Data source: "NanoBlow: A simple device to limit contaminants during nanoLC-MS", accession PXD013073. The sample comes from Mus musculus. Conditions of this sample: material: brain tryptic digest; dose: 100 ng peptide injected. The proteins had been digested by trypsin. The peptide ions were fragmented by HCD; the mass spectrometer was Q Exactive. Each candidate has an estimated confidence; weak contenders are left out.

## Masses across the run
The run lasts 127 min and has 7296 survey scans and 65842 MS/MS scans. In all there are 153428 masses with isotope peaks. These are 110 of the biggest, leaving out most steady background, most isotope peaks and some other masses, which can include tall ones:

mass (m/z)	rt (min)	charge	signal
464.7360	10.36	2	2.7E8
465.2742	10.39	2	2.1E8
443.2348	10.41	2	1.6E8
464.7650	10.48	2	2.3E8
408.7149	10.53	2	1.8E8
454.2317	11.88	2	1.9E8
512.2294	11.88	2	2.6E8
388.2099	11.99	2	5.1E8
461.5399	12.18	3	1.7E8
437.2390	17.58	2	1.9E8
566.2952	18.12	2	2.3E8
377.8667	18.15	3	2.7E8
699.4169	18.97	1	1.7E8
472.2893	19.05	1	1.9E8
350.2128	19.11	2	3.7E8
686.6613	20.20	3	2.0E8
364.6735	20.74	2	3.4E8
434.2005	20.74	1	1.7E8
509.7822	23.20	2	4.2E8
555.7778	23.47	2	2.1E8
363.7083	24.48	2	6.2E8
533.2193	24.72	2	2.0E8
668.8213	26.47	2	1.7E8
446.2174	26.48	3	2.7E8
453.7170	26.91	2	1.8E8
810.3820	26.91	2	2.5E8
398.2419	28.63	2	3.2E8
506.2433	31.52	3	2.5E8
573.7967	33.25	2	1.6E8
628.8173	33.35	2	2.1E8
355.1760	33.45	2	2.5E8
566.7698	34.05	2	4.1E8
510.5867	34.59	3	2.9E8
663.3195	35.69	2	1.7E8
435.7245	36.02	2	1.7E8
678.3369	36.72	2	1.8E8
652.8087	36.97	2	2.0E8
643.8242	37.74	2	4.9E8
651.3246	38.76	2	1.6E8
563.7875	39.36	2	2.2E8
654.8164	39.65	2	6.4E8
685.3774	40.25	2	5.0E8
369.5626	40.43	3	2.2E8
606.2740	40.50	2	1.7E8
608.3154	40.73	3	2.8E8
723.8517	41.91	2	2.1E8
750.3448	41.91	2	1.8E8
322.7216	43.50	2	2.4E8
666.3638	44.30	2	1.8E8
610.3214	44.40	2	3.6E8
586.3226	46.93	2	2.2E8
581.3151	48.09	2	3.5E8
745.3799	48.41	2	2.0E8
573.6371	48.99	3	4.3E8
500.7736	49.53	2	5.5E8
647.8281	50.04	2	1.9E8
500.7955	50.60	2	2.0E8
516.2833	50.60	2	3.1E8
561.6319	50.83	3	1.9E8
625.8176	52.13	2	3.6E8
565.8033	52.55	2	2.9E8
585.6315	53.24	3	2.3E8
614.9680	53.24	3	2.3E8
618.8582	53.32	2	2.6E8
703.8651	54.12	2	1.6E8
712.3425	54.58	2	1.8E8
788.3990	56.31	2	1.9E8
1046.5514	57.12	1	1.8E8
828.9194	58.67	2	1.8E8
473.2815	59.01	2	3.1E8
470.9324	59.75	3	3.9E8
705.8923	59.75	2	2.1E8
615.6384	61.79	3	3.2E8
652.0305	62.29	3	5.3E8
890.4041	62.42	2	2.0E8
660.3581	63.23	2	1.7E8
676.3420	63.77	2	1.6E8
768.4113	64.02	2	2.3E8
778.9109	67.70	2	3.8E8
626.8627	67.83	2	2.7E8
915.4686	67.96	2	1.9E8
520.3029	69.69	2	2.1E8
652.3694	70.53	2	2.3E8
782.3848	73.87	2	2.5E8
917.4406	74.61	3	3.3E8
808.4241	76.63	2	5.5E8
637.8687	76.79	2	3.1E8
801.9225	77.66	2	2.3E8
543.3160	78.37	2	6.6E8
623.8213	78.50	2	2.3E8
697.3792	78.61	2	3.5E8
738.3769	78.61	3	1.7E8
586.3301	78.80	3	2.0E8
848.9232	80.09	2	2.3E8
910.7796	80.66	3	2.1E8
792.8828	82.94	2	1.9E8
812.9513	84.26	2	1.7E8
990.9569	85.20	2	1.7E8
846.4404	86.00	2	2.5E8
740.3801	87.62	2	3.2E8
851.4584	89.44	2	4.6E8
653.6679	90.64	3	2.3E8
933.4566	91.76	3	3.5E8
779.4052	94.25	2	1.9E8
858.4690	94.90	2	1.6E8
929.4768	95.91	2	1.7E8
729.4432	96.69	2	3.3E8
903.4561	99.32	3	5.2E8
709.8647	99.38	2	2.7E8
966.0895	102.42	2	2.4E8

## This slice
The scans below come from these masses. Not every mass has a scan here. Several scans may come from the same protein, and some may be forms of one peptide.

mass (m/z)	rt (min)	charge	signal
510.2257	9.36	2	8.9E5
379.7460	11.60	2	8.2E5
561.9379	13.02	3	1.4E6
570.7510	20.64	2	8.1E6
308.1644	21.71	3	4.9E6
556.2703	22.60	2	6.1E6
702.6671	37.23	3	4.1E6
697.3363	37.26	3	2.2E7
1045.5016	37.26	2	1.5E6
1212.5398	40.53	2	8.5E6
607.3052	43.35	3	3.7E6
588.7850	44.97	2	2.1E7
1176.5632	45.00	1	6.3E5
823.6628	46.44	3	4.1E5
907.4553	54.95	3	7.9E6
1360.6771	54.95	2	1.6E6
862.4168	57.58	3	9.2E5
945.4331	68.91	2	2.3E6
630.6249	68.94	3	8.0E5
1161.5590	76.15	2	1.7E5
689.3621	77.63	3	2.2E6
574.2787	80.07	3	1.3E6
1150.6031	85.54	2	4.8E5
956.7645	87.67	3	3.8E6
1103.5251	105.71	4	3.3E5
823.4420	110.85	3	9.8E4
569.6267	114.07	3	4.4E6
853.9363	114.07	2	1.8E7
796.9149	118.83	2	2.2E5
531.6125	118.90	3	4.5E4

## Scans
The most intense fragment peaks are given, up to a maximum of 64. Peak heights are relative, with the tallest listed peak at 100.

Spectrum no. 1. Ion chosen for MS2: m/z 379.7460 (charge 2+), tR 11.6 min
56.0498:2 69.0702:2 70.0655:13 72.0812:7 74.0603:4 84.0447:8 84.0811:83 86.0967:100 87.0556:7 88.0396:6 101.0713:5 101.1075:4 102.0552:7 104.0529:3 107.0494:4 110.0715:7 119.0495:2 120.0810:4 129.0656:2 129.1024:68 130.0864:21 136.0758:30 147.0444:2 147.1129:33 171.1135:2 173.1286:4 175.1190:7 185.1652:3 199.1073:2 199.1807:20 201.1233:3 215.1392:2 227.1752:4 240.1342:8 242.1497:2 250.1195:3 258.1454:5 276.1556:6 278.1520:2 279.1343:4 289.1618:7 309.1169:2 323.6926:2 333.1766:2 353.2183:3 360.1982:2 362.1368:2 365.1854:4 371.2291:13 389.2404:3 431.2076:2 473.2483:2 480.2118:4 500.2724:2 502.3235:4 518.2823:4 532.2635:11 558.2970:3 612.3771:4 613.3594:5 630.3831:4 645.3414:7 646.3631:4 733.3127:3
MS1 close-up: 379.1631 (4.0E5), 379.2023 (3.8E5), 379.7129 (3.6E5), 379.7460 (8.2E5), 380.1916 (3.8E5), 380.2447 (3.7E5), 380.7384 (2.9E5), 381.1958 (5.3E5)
Possible sequences:
1. KAGLLEK, probability 99%
Assignments:
* 84.0447 = immonium E-H2O
* 84.0811 = immonium K-NH3
* 86.0967 = immonium L/I
* 101.1075 = a1
* 102.0552 = immonium E
* 129.1024 = y1-H2O
* 130.0864 = y1-NH3
* 147.1129 = y1
* 240.1342 = b3-NH3
* 242.1497 = int AGL
* 258.1454 = y2-H2O
* 276.1556 = y2
* 353.2183 = b4-NH3
* 371.2291 = precursor-NH3^2+
* 389.2404 = y3
* 502.3235 = y4
* 612.3771 = b6
* 613.3594 = y6-NH3
* 630.3831 = y6

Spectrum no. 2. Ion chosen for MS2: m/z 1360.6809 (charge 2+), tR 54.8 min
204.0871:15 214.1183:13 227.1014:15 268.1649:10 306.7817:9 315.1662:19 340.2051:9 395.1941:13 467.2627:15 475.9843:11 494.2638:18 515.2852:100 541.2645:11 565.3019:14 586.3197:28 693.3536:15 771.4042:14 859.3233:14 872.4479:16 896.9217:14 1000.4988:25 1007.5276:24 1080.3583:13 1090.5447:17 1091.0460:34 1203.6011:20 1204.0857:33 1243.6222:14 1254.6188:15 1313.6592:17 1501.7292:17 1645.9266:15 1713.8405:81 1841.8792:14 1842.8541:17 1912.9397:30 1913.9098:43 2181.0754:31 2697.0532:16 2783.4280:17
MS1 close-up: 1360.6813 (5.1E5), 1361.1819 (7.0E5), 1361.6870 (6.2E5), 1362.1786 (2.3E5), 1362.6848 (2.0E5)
Possible sequences:
1. AAATPEPAVAQPDSTALEGATGQAPPSSK, probability 90%
Assignments:
* 214.1183 = b3
* 227.1014 = int PE
* 268.1649 = int PAV
* 315.1662 = b4
* 395.1941 = int PEPA
* 467.2627 = int PAVAQ
* 494.2638 = int PEPAV
* 515.2852 = y5
* 541.2645 = b6
* 565.3019 = int PEPAVA
* 586.3197 = y6
* 771.4042 = y8
* 872.4479 = y9
* 1000.4988 = y11
* 1007.5276 = b11
* 1090.5447 = y23^2+
* 1091.0460 = y23^2+ 13C
* 1203.6011 = y25^2+
* 1313.6592 = y14
* 1501.7292 = y16
* 1713.8405 = y18
* 1841.8792 = y19
* 1912.9397 = y20

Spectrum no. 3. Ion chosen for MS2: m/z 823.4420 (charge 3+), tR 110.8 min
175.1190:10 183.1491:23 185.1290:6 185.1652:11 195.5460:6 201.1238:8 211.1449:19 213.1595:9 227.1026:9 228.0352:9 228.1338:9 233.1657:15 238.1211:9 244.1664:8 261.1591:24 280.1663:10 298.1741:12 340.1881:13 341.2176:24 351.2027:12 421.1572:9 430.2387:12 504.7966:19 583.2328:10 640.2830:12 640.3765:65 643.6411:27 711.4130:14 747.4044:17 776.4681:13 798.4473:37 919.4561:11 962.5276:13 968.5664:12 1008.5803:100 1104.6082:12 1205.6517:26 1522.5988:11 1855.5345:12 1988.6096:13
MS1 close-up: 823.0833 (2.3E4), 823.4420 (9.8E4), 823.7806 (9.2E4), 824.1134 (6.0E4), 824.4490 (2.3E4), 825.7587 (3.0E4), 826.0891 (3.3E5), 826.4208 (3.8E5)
Possible sequences:
1. FLFPELPEEGSTIPLSAPLPTGR, probability 90%
Assignments:
* 175.1190 = y1
* 183.1491 = int LP-CO
* 201.1238 = int LS
* 211.1449 = int LP
* 227.1026 = int PE
* 233.1657 = a2
* 261.1591 = b2
* 280.1663 = int PLS-H2O
* 298.1741 = int PLS
* 340.1881 = int PEL
* 430.2387 = y4
* 504.7966 = y10^2+
* 640.3765 = y6
* 711.4130 = y7
* 747.4044 = b6
* 798.4473 = y8
* 1008.5803 = y10

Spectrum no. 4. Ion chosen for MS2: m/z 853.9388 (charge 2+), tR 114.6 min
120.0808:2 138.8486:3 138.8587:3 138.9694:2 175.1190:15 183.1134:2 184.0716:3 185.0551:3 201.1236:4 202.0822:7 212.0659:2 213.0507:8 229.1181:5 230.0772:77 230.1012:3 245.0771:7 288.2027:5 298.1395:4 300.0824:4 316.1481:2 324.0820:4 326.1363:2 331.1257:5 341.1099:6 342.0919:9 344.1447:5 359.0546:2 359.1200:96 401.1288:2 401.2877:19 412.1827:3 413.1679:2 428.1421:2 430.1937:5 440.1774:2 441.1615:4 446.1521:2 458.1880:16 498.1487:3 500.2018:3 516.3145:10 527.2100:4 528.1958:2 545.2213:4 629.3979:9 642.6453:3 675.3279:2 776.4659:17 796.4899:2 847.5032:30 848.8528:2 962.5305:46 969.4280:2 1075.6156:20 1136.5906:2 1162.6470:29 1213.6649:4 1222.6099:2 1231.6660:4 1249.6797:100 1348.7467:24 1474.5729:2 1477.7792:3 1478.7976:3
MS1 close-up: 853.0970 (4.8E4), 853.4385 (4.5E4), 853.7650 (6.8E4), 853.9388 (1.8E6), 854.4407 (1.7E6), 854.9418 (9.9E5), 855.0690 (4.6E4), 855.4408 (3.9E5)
Possible sequences:
1. NDEVSSLDAFLDLIR, probability 99%
Assignments:
* 120.0808 = immonium F
* 175.1190 = y1
* 183.1134 = int SL-H2O
* 201.1236 = int SL
* 202.0822 = a2
* 212.0659 = b2-H2O
* 213.0507 = b2-NH3
* 229.1181 = int EV
* 230.0772 = b2
* 245.0771 = int DE
* 288.2027 = y2
* 298.1395 = int EVS-H2O
* 316.1481 = int EVS
* 326.1363 = int DEV-H2O
* 331.1257 = a3
* 341.1099 = b3-H2O
* 342.0919 = b3-NH3
* 344.1447 = int DEV
* 359.1200 = b3
* 401.2877 = y3
* 430.1937 = a4
* 440.1774 = b4-H2O
* 441.1615 = b4-NH3
* 458.1880 = b4
* 516.3145 = y4
* 527.2100 = b5-H2O
* 528.1958 = b5-NH3
* 545.2213 = b5
* 629.3979 = y5
* 776.4659 = y6
* 847.5032 = y7
* 962.5305 = y8
* 1075.6156 = y9
* 1162.6470 = y10
* 1231.6660 = y11-H2O
* 1249.6797 = y11
* 1348.7467 = y12
* 1477.7792 = y13

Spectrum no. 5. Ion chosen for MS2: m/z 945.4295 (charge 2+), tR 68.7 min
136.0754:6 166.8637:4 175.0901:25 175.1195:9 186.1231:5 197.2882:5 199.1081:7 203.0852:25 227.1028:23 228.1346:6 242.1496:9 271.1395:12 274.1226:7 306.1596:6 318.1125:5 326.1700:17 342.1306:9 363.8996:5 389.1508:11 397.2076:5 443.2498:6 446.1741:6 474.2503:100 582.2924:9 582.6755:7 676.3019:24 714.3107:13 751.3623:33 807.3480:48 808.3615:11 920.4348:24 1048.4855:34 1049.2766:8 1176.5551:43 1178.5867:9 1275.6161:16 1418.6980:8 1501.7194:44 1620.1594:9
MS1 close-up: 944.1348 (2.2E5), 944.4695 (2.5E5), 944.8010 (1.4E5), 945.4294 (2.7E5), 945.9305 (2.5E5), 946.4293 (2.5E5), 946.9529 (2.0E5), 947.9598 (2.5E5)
Possible sequences:
1. AMADPEVQQIMSDPAMR, probability 99%
Assignments:
* 175.0901 = a2
* 175.1195 = y1
* 199.1081 = int PE-CO
* 203.0852 = b2
* 227.1028 = int PE
* 228.1346 = int VQ
* 242.1496 = int QI
* 274.1226 = b3
* 306.1596 = y2
* 318.1125 = int MAD
* 326.1700 = int PEV
* 342.1306 = int DPE
* 389.1508 = b4
* 474.2503 = y4
* 582.2924 = int PEVQQ
* 676.3019 = y6
* 714.3107 = b7
* 751.3623 = y13^2+
* 807.3480 = y7
* 920.4348 = y8
* 1048.4855 = y9
* 1176.5551 = y10
* 1275.6161 = y11
* 1501.7194 = y13

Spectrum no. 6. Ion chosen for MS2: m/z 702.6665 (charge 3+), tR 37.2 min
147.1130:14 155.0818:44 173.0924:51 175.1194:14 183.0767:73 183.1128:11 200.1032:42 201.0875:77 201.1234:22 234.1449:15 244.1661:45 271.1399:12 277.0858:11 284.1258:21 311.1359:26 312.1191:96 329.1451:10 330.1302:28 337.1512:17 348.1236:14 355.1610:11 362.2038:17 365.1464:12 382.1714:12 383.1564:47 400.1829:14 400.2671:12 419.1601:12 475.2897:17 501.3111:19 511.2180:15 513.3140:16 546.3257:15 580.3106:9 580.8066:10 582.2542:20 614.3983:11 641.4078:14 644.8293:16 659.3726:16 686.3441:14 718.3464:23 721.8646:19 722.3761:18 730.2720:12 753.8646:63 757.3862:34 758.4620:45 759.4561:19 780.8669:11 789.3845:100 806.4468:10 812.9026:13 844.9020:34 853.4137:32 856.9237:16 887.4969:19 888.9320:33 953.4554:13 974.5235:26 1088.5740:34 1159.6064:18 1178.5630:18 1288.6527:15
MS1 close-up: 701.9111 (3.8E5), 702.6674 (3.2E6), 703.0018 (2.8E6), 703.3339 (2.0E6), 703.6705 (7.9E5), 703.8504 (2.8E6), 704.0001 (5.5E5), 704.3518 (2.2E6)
Possible sequences:
1. EAEAQAAM[Oxidation]EANSEGSLTRPK, probability 99%
Assignments:
* 147.1130 = y1
* 173.0924 = a2
* 183.0767 = b2-H2O
* 183.1128 = int SL-H2O
* 200.1032 = int AQ
* 201.0875 = b2
* 201.1234 = int SL
* 244.1661 = y2
* 271.1399 = int AQA
* 277.0858 = int M[Oxidation]E
* 311.1359 = int EAQ-H2O
* 312.1191 = b3-H2O
* 329.1451 = int EAQ
* 330.1302 = b3
* 348.1236 = int AM[Oxidation]E
* 383.1564 = b4-H2O
* 400.1829 = int AEAQ
* 400.2671 = y3
* 419.1601 = int AAM[Oxidation]E
* 501.3111 = y4
* 511.2180 = b5-H2O
* 580.3106 = y11^2+
* 582.2542 = b6-H2O
* 614.3983 = y5
* 644.8293 = y12^2+
* 686.3441 = y13-CH4SO^2+
* 718.3464 = y13^2+
* 721.8646 = y14-CH4SO^2+
* 753.8646 = y14^2+
* 757.3862 = y15-CH4SO^2+
* 780.8669 = y15-NH3^2+
* 789.3845 = y15^2+
* 844.9020 = y16-NH3^2+
* 853.4137 = y16^2+
* 887.4969 = y8
* 888.9320 = y17^2+
* 953.4554 = y18^2+
* 974.5235 = y9
* 1088.5740 = y10
* 1159.6064 = y11
* 1288.6527 = y12

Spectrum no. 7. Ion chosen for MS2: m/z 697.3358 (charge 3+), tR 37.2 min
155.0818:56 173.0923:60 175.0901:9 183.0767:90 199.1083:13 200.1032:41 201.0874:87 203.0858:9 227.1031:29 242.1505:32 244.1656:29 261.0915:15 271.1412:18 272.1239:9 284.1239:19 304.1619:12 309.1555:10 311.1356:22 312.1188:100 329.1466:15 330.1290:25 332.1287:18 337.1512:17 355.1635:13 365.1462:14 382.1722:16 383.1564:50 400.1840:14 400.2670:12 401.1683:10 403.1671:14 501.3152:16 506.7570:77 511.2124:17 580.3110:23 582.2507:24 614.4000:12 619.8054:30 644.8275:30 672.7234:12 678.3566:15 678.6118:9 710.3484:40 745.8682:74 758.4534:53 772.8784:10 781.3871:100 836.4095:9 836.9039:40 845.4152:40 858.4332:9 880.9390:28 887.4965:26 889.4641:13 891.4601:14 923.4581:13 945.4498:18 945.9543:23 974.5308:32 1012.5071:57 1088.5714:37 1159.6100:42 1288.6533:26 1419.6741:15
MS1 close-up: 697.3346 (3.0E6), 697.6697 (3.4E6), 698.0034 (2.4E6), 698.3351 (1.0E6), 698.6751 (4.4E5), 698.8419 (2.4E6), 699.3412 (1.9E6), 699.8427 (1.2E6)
Compared with scan 6, the neutral mass is about 15.99 Da lighter. Shared peaks include scan 6's y5, y8, y9, y10, y11, y11^2+, y12 and y12^2+. Shifted by that mass, divided by the ion's charge: scan 6's y13^2+ to 710.3484, y14^2+ to 745.8682, y15^2+ to 781.3871, y16^2+ to 845.4152, y17^2+ to 880.9390.
Possible sequences:
1. EAEAQAAMEANSEGSLTRPK, probability 99%
Assignments:
* 173.0923 = a2
* 175.0901 = int AM-CO
* 183.0767 = b2-H2O
* 200.1032 = int AQ
* 201.0874 = b2
* 203.0858 = int AM
* 244.1656 = y2
* 261.0915 = int ME
* 271.1412 = int AQA
* 272.1239 = int AEA
* 311.1356 = int EAQ-H2O
* 312.1188 = b3-H2O
* 329.1466 = int EAQ
* 330.1290 = b3
* 332.1287 = int AME
* 383.1564 = b4-H2O
* 400.1840 = int AEAQ
* 400.2670 = y3
* 401.1683 = b4
* 403.1671 = int AAME
* 501.3152 = y4
* 511.2124 = b5-H2O
* 580.3110 = y11^2+
* 582.2507 = b6-H2O
* 614.4000 = y5
* 644.8275 = y12^2+
* 710.3484 = y13^2+
* 745.8682 = y14^2+
* 758.4534 = y7
* 772.8784 = y15-NH3^2+
* 781.3871 = y15^2+
* 836.4095 = y16-H2O^2+
* 836.9039 = y16-NH3^2+
* 845.4152 = y16^2+
* 880.9390 = y17^2+
* 887.4965 = y8
* 945.4498 = y18^2+
* 945.9543 = y18^2+ 13C
* 974.5308 = y9
* 1088.5714 = y10
* 1159.6100 = y11
* 1288.6533 = y12

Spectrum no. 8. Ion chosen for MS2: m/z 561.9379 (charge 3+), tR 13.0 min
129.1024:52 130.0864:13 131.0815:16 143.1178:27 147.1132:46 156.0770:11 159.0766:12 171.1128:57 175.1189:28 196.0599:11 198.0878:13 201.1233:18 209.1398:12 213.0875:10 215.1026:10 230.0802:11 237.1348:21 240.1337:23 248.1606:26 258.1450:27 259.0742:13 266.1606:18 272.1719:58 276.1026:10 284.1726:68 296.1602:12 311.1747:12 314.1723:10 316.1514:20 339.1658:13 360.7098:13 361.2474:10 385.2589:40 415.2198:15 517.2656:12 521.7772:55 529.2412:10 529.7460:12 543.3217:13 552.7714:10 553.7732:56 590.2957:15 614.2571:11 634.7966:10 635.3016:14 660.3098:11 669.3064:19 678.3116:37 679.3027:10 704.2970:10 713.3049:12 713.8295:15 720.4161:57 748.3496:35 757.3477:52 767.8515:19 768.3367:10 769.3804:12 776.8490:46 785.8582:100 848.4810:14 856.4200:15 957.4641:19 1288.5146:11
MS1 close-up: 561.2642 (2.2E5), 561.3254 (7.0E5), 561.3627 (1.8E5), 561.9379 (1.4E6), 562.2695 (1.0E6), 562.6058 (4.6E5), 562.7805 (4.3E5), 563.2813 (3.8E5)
Possible sequences:
1. LGSASSSHTSIQEN[Deamidated]HK, probability 85%
2. LGSASSSHTSIQ[Deamidated]ENHK, probability 10%
Assignments, taking the likeliest candidate:
* 129.1024 = y1-H2O
* 130.0864 = y1-NH3
* 131.0815 = int SA-CO
* 143.1178 = a2
* 147.1132 = y1
* 159.0766 = int SA
* 171.1128 = b2
* 201.1233 = int SI
* 240.1337 = b3-H2O
* 258.1450 = b3
* 266.1606 = y2-H2O
* 284.1726 = y2
* 311.1747 = b4-H2O
* 634.7966 = y11^2+
* 635.3016 = y11^2+ 13C
* 669.3064 = y12-H2O^2+
* 678.3116 = y12^2+
* 713.8295 = y13^2+
* 748.3496 = y14-H2O^2+
* 757.3477 = y14^2+
* 769.3804 = y6
* 776.8490 = y15-H2O^2+
* 785.8582 = y15^2+
* 856.4200 = y7
* 957.4641 = y8

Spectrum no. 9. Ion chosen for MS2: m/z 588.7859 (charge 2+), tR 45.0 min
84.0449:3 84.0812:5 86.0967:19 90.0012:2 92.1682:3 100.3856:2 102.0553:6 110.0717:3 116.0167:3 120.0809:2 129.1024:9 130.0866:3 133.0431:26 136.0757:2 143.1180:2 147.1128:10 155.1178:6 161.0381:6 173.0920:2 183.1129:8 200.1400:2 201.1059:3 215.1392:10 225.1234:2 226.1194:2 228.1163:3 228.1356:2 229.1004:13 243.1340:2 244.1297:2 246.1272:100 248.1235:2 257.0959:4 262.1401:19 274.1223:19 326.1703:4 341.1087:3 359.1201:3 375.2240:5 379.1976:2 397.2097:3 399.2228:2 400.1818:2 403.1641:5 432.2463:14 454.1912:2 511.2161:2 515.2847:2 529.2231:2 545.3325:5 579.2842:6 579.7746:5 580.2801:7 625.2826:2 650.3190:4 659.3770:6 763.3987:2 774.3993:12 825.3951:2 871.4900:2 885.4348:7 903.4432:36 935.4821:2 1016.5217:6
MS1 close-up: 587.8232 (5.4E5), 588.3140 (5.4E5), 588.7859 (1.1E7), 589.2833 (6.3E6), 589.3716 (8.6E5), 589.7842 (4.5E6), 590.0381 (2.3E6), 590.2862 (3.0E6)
Possible sequences:
1. C[Carbamidomethyl]LEDNLGIDK, probability 99%
Assignments:
* 84.0449 = immonium E-H2O
* 84.0812 = immonium K-NH3
* 86.0967 = immonium L/I
* 102.0553 = immonium E
* 129.1024 = y1-H2O
* 130.0866 = y1-NH3
* 133.0431 = a1
* 147.1128 = y1
* 200.1400 = int NL-CO
* 228.1356 = int NL
* 244.1297 = y2-H2O
* 246.1272 = a2
* 262.1401 = y2
* 274.1223 = b2
* 341.1087 = int EDN-H2O
* 359.1201 = int EDN
* 375.2240 = y3
* 399.2228 = int LGID
* 400.1818 = int DNLG
* 403.1641 = b3
* 432.2463 = y4
* 545.3325 = y5
* 579.7746 = precursor-H2O^2+
* 580.2801 = precursor-H2O^2+ 13C
* 659.3770 = y6
* 774.3993 = y7
* 885.4348 = y8-H2O
* 903.4432 = y8
* 1016.5217 = y9
Looks chimeric with: EITALAPSTM[Oxidation]K [z=2] - b2 243.1340, y5 579.2842, y6 650.3190, y7 763.3987, y9 935.4821

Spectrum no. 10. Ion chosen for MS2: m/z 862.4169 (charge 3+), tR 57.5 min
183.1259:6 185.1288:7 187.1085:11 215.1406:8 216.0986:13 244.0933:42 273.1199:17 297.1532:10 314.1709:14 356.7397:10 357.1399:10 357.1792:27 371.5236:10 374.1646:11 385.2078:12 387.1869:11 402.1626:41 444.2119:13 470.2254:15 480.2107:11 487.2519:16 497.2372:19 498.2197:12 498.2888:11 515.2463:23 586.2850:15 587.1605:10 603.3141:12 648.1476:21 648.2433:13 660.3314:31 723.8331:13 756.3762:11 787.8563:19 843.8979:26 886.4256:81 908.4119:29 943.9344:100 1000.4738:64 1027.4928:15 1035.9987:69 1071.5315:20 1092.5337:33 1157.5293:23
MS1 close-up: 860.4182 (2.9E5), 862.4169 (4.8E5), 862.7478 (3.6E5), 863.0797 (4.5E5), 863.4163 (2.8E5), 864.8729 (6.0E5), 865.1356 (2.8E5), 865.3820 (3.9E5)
Possible sequences:
1. ASNELALAELEEDEGKPEGPANSSK, probability 90%
Assignments:
* 185.1288 = int LA
* 216.0986 = int NE-CO
* 244.0933 = int NE
* 273.1199 = b3
* 314.1709 = int ELA
* 357.1792 = int NEL
* 374.1646 = a4
* 385.2078 = int ALAE
* 402.1626 = b4
* 444.2119 = int SNEL
* 487.2519 = a5
* 497.2372 = b5-H2O
* 498.2197 = b5-NH3
* 515.2463 = b5
* 586.2850 = b6
* 603.3141 = y6
* 660.3314 = y7
* 843.8979 = y16^2+
* 886.4256 = y9
* 908.4119 = y17^2+
* 943.9344 = y18^2+
* 1000.4738 = y19^2+
* 1027.4928 = y20-NH3^2+
* 1035.9987 = y20^2+
* 1071.5315 = y11
* 1092.5337 = y21^2+

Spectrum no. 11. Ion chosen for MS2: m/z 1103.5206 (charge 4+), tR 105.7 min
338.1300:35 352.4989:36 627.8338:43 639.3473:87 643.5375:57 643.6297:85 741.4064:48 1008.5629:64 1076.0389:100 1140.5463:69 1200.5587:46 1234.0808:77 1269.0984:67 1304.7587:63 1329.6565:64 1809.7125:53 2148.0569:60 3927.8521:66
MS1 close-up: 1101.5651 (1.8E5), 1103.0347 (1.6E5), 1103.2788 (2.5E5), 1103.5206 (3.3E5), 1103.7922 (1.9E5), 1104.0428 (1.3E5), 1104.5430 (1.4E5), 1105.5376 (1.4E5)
Possible sequences: none found

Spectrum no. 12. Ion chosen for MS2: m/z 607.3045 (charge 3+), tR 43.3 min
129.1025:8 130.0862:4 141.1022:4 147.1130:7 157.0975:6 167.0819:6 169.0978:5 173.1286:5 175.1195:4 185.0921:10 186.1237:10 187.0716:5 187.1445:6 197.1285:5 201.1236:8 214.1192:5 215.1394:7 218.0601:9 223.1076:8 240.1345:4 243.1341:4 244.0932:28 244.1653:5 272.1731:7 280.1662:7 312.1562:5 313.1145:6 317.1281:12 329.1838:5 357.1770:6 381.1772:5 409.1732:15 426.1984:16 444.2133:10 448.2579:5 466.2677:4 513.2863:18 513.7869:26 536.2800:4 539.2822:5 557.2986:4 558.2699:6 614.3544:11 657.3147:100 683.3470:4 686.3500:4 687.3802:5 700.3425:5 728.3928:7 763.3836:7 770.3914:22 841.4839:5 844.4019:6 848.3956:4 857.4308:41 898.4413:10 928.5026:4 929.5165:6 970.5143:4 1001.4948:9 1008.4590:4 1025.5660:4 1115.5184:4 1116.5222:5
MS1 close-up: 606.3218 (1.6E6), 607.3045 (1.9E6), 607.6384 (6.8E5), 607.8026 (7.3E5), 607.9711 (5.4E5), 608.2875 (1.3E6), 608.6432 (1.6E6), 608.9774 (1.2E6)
Possible sequences:
1. HQSYLALDETETSPTK, probability 60%
2. PAPTVPAAPSSPDATSEPK, probability 15%
Assignments, taking the likeliest candidate:
* 129.1025 = y1-H2O
* 130.0862 = y1-NH3
* 147.1130 = y1
* 700.3425 = b6
* 763.3836 = y7

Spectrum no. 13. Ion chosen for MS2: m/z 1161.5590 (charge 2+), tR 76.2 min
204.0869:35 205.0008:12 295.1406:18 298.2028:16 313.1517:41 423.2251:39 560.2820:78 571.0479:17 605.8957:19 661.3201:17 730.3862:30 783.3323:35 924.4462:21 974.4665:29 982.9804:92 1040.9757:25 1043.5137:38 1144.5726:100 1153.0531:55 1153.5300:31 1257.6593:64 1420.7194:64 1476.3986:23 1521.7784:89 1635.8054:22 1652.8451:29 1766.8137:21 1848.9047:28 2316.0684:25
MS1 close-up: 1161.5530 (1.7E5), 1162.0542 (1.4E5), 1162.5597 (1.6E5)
Possible sequences:
1. ELDPTNMTYITNQAAVHFEK, probability 90%
Assignments:
* 295.1406 = int PTN-H2O
* 313.1517 = int PTN
* 423.2251 = y3
* 560.2820 = y4
* 730.3862 = y6
* 783.3323 = b7-H2O
* 974.4665 = y17-NH3^2+
* 982.9804 = y17^2+
* 1144.5726 = y10
* 1153.0531 = precursor-NH3^2+
* 1257.6593 = y11
* 1420.7194 = y12
* 1521.7784 = y13

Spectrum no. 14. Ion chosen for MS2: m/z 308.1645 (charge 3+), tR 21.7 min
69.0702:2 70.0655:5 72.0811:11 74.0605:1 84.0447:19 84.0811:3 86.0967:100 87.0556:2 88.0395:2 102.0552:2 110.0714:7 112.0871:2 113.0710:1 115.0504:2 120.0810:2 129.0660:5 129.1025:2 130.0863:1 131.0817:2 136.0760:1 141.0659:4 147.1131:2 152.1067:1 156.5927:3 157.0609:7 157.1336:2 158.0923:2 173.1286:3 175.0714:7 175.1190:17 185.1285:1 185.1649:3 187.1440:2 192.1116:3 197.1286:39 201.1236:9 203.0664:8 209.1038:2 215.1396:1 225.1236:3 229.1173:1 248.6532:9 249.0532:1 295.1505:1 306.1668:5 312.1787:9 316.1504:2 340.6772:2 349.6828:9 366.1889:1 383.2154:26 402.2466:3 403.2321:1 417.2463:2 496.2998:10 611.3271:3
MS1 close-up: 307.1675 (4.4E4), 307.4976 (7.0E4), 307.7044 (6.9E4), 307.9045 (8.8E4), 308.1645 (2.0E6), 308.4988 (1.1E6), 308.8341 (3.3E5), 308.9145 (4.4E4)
Possible sequences: unassigned

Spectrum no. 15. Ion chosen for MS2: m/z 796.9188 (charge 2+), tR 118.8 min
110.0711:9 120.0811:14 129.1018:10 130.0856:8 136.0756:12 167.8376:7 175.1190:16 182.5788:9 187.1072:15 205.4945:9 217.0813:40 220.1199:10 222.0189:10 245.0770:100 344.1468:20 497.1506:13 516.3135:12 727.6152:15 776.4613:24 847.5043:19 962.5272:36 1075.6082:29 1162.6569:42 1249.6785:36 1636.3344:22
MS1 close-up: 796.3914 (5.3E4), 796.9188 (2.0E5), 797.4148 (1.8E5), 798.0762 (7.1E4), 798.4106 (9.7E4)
Relative to scan 4, this peptide measures about 114.04 Da lighter. Shared peaks include that scan's y1, y4, y6, y7, y8, y9, y10 and y11. Moved by the same mass: scan 4's b3 to 245.0770 (b2 here), b4 to 344.1468 (b3 here).
Possible sequences:
1. DEVSSLDAFLDLIR, probability 99%
Assignments:
* 120.0811 = immonium F
* 175.1190 = y1
* 187.1072 = int VS
* 217.0813 = a2
* 245.0770 = b2
* 344.1468 = b3
* 516.3135 = y4
* 776.4613 = y6
* 847.5043 = y7
* 962.5272 = y8
* 1075.6082 = y9
* 1162.6569 = y10
* 1249.6785 = y11

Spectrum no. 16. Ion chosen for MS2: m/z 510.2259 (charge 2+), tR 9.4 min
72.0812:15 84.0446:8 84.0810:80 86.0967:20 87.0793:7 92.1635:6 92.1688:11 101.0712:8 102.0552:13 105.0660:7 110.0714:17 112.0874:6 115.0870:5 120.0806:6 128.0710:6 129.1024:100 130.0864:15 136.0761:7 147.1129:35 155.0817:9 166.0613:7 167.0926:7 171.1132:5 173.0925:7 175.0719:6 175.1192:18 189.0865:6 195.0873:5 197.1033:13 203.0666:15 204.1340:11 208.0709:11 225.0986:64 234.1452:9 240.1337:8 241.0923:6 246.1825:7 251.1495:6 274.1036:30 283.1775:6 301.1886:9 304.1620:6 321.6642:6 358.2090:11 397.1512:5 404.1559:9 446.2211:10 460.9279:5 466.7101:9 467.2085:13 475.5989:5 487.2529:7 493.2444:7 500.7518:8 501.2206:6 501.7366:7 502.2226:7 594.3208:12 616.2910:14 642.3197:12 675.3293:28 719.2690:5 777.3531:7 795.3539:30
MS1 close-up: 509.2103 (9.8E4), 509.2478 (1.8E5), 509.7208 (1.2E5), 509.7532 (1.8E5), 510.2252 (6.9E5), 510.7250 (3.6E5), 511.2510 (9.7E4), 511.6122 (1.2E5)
Possible sequences: unassigned

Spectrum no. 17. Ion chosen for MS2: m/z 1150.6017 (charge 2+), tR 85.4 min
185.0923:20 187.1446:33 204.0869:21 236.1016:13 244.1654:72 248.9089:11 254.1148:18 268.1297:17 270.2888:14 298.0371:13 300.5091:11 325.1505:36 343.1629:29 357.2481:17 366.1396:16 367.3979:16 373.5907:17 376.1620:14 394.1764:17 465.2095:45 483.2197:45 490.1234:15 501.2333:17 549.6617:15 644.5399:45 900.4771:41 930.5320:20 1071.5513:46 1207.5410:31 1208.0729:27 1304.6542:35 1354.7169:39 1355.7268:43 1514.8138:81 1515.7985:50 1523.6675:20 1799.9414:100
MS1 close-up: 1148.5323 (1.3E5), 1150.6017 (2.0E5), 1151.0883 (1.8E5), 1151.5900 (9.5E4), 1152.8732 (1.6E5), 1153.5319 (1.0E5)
Possible sequences:
1. SAPSSAPSTPLSTDAPEFLSIPK, probability 90%
Assignments:
* 185.0923 = int PS
* 244.1654 = y2
* 325.1505 = b4-H2O
* 343.1629 = b4
* 357.2481 = y3
* 483.2197 = b6-H2O
* 501.2333 = b6
* 900.4771 = y17^2+
* 930.5320 = y8
* 1071.5513 = y21^2+
* 1514.8138 = y14
* 1799.9414 = y17

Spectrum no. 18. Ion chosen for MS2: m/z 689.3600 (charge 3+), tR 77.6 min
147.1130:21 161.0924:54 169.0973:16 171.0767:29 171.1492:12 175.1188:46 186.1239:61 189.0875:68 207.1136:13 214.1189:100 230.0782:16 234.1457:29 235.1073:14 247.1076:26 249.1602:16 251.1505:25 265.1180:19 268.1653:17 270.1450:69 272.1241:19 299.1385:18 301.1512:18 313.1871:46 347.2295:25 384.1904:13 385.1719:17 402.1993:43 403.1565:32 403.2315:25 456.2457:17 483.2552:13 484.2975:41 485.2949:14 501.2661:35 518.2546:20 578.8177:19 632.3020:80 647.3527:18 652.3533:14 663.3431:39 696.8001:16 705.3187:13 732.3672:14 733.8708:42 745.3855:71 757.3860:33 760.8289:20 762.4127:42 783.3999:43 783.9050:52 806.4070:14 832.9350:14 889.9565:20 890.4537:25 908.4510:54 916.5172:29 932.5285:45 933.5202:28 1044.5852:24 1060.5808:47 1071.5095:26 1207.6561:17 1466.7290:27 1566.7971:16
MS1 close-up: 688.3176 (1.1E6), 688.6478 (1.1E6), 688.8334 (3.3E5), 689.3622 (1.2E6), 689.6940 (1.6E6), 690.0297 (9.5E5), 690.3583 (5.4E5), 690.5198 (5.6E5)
Possible sequences:
1. TSVNVVGDSFGAGIVYH[Oxidation]LSK, probability 60%
Assignments:
* 147.1130 = y1
* 161.0924 = a2
* 171.0767 = b2-H2O
* 186.1239 = int VN-CO
* 189.0875 = b2
* 207.1136 = int SF-CO
* 214.1189 = int VN
* 234.1457 = y2
* 235.1073 = int SF
* 270.1450 = b3-H2O
* 272.1241 = int VGD
* 301.1512 = int SVN
* 313.1871 = int VNV
* 347.2295 = y3
* 384.1904 = b4-H2O
* 385.1719 = b4-NH3
* 402.1993 = b4
* 483.2552 = b5-H2O
* 501.2661 = b5
* 663.3431 = y5
* 733.8708 = y14^2+
* 745.3855 = y6-NH3
* 762.4127 = y6
* 783.3999 = y15^2+
* 783.9050 = y15^2+ 13C
* 832.9350 = y16^2+
* 889.9565 = y17^2+
* 890.4537 = y17^2+ 13C
* 908.4510 = b18-NH3^2+
* 932.5285 = y8
* 1060.5808 = y10
* 1207.6561 = y11
* 1466.7290 = y14
* 1566.7971 = b16

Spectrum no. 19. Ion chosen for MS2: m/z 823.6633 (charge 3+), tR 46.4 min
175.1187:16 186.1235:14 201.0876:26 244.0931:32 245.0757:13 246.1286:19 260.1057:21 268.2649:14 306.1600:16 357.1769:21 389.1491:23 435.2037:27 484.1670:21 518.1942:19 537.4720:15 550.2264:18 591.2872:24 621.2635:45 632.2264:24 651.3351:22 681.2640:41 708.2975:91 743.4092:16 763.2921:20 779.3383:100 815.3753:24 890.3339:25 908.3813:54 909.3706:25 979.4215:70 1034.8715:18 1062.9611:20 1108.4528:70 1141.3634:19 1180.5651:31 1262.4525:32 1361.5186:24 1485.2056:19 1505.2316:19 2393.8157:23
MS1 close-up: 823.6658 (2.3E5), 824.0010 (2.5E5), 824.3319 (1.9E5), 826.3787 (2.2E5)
Possible sequences:
1. MQEEDQEEDQVEAEASADEMR, probability 99%
Assignments:
* 175.1187 = y1
* 201.0876 = int EA
* 244.0931 = int DQ
* 245.0757 = int ED
* 260.1057 = b2
* 306.1600 = y2
* 357.1769 = int QVE
* 389.1491 = b3
* 435.2037 = y3
* 518.1942 = b4
* 550.2264 = y4
* 621.2635 = y5
* 708.2975 = y6
* 779.3383 = y7
* 890.3339 = b7
* 908.3813 = y8
* 979.4215 = y9
* 1108.4528 = y10
* 1262.4525 = b10
* 1361.5186 = b11

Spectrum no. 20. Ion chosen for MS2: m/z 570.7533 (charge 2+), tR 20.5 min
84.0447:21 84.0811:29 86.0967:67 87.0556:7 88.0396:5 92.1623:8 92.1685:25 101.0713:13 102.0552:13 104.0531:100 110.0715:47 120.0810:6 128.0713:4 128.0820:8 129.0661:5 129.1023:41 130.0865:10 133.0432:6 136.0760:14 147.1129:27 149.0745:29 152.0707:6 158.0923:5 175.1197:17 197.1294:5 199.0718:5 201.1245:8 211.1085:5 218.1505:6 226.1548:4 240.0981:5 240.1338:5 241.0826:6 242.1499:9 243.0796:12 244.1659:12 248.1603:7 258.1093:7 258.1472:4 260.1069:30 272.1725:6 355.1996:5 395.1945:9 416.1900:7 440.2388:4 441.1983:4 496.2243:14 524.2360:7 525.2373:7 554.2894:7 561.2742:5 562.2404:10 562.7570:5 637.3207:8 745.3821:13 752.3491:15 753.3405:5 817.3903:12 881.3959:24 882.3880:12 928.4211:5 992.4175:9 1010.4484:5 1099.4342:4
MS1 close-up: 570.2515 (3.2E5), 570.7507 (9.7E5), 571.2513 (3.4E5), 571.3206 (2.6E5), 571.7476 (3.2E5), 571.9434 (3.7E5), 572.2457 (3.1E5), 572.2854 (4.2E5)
Possible sequences:
1. MQEDIEM[Oxidation]TK, probability 99%
Assignments:
* 84.0447 = immonium E-H2O
* 84.0811 = immonium K-NH3
* 86.0967 = immonium L/I
* 88.0396 = immonium D
* 101.0713 = immonium Q
* 102.0552 = immonium E
* 104.0531 = immonium M
* 129.1023 = y1-H2O
* 130.0865 = y1-NH3
* 147.1129 = y1
* 240.0981 = int QE-H2O
* 243.0796 = b2-NH3
* 248.1603 = y2
* 258.1093 = int QE
* 260.1069 = b2
* 395.1945 = y3
* 441.1983 = y7^2+
* 496.2243 = y8-H2O^2+
* 524.2360 = y4
* 562.2404 = precursor-NH3^2+
* 637.3207 = y5
* 752.3491 = y6
* 817.3903 = y7-CH4SO
* 881.3959 = y7
* 992.4175 = y8-NH3

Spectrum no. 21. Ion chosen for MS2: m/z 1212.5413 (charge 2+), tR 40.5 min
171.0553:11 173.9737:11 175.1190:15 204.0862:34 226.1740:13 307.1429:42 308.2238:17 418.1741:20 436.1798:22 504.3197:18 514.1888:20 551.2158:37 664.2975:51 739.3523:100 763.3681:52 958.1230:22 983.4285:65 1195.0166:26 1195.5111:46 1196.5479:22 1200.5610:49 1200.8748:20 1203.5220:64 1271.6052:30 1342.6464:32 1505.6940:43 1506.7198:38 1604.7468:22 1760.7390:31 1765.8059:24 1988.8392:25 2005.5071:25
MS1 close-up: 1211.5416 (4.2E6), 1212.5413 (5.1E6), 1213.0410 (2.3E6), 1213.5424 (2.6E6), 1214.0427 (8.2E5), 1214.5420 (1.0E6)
Possible sequences:
1. ESNSNQC[Carbamidomethyl]VYAAHNSVVIDEC[Carbamidomethyl]K, probability 99%
Assignments:
* 307.1429 = y2
* 418.1741 = y3-H2O
* 436.1798 = y3
* 514.1888 = b5-H2O
* 551.2158 = y4
* 664.2975 = y5
* 763.3681 = y6
* 1200.5610 = y10
* 1203.5220 = precursor-H2O^2+
* 1271.6052 = y11
* 1342.6464 = y12
* 1505.6940 = y13
* 1604.7468 = y14
* 1760.7390 = b16
* 1988.8392 = b18

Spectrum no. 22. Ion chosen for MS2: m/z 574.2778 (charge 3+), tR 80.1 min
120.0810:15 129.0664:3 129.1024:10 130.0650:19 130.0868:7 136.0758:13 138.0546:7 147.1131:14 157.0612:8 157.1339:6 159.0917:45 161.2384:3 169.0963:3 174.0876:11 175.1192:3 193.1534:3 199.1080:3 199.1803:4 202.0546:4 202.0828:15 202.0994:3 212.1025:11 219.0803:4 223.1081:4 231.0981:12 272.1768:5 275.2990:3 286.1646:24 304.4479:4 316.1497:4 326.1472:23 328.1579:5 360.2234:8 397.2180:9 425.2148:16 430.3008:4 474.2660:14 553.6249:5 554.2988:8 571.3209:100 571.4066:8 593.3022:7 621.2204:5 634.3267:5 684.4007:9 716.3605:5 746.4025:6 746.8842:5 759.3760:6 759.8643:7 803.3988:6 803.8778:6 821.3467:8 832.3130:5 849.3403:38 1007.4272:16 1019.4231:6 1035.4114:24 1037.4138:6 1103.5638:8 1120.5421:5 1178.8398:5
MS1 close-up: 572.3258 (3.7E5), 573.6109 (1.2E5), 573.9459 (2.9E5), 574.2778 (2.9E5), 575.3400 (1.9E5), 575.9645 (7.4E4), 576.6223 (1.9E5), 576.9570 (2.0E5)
Possible sequences:
1. NSNC[Carbamidomethyl]FVEWIPNNVK, probability 99%
Assignments:
* 120.0810 = immonium F
* 129.1024 = y1-H2O
* 130.0868 = y1-NH3
* 147.1131 = y1
* 159.0917 = immonium W
* 174.0876 = a2
* 202.0828 = b2
* 212.1025 = int PN
* 286.1646 = y5^2+
* 326.1472 = int PNN
* 360.2234 = y3
* 425.2148 = int PNNV
* 474.2660 = y4
* 554.2988 = y5-NH3
* 571.3209 = y5
* 684.4007 = y6
* 803.8778 = y13^2+
* 1037.4138 = b8

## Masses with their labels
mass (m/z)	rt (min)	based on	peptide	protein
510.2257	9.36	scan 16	unlabelled	-
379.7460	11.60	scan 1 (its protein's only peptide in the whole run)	KAGLLEK	Arg1 (rests on one peptide)
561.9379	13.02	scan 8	LGSASSSHTSIQEN[Deamidated]HK (site uncertain)	Camk4
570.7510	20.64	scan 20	MQEDIEM[Oxidation]TK	Slc1a2
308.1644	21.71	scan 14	unlabelled	-
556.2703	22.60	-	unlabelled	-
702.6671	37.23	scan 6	EAEAQAAM[Oxidation]EANSEGSLTRPK	Cplx1
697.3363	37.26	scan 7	EAEAQAAMEANSEGSLTRPK	Cplx1
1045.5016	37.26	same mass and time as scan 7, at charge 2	EAEAQAAMEANSEGSLTRPK	Cplx1
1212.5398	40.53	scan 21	ESNSNQC[Carbamidomethyl]VYAAHNSVVIDEC[Carbamidomethyl]K	Slc1a2
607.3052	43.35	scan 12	HQSYLALDETETSPTK (uncertain)	Ank3, if the peptide is right
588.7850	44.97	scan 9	C[Carbamidomethyl]LEDNLGIDK	Slc1a2
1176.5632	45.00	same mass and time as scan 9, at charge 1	C[Carbamidomethyl]LEDNLGIDK	Slc1a2
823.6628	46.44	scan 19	MQEEDQEEDQVEAEASADEMR	Camk4
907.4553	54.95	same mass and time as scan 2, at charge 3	AAATPEPAVAQPDSTALEGATGQAPPSSK	Camkv
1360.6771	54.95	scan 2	AAATPEPAVAQPDSTALEGATGQAPPSSK	Camkv
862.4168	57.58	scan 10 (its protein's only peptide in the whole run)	ASNELALAELEEDEGKPEGPANSSK	Rab15 (rests on one peptide)
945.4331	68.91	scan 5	AMADPEVQQIMSDPAMR	Stip1
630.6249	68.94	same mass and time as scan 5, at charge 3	AMADPEVQQIMSDPAMR	Stip1
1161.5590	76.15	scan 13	ELDPTNMTYITNQAAVHFEK	Stip1
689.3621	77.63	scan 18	TSVNVVGDSFGAGIVYH[Oxidation]LSK (uncertain)	Slc1a2, if the peptide is right
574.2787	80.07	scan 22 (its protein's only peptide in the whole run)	NSNC[Carbamidomethyl]FVEWIPNNVK	Tubb1 (rests on one peptide)
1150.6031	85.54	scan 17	SAPSSAPSTPLSTDAPEFLSIPK	Pitpnc1
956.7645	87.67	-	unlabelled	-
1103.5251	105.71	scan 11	unlabelled	-
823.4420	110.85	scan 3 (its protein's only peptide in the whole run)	FLFPELPEEGSTIPLSAPLPTGR	Als2 (rests on one peptide)
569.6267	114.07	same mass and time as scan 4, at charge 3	NDEVSSLDAFLDLIR	Slc1a2
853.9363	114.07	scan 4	NDEVSSLDAFLDLIR	Slc1a2
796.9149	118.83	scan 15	DEVSSLDAFLDLIR	Slc1a2
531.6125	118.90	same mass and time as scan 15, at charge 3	DEVSSLDAFLDLIR	Slc1a2

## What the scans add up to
- Scans 4, 9, 15, 20 and 21: 5 peptides of Excitatory amino acid transporter 2 (Slc1a2, P43006). These scans cover residues 159-173, 373-382, 509-517 and 529-549 of its 572 residues. Scan 18 may belong here too.
- Scans 5 and 13: 2 peptides of Stress-induced-phosphoprotein 1 (Stip1, Q60864). These scans cover residues 253-272 and 489-505 of its 543 residues.
- Scans 8 and 19: 2 peptides of Calcium/calmodulin-dependent protein kinase type IV (Camk4, P08414). These scans cover residues 335-350 and 372-392 of its 469 residues.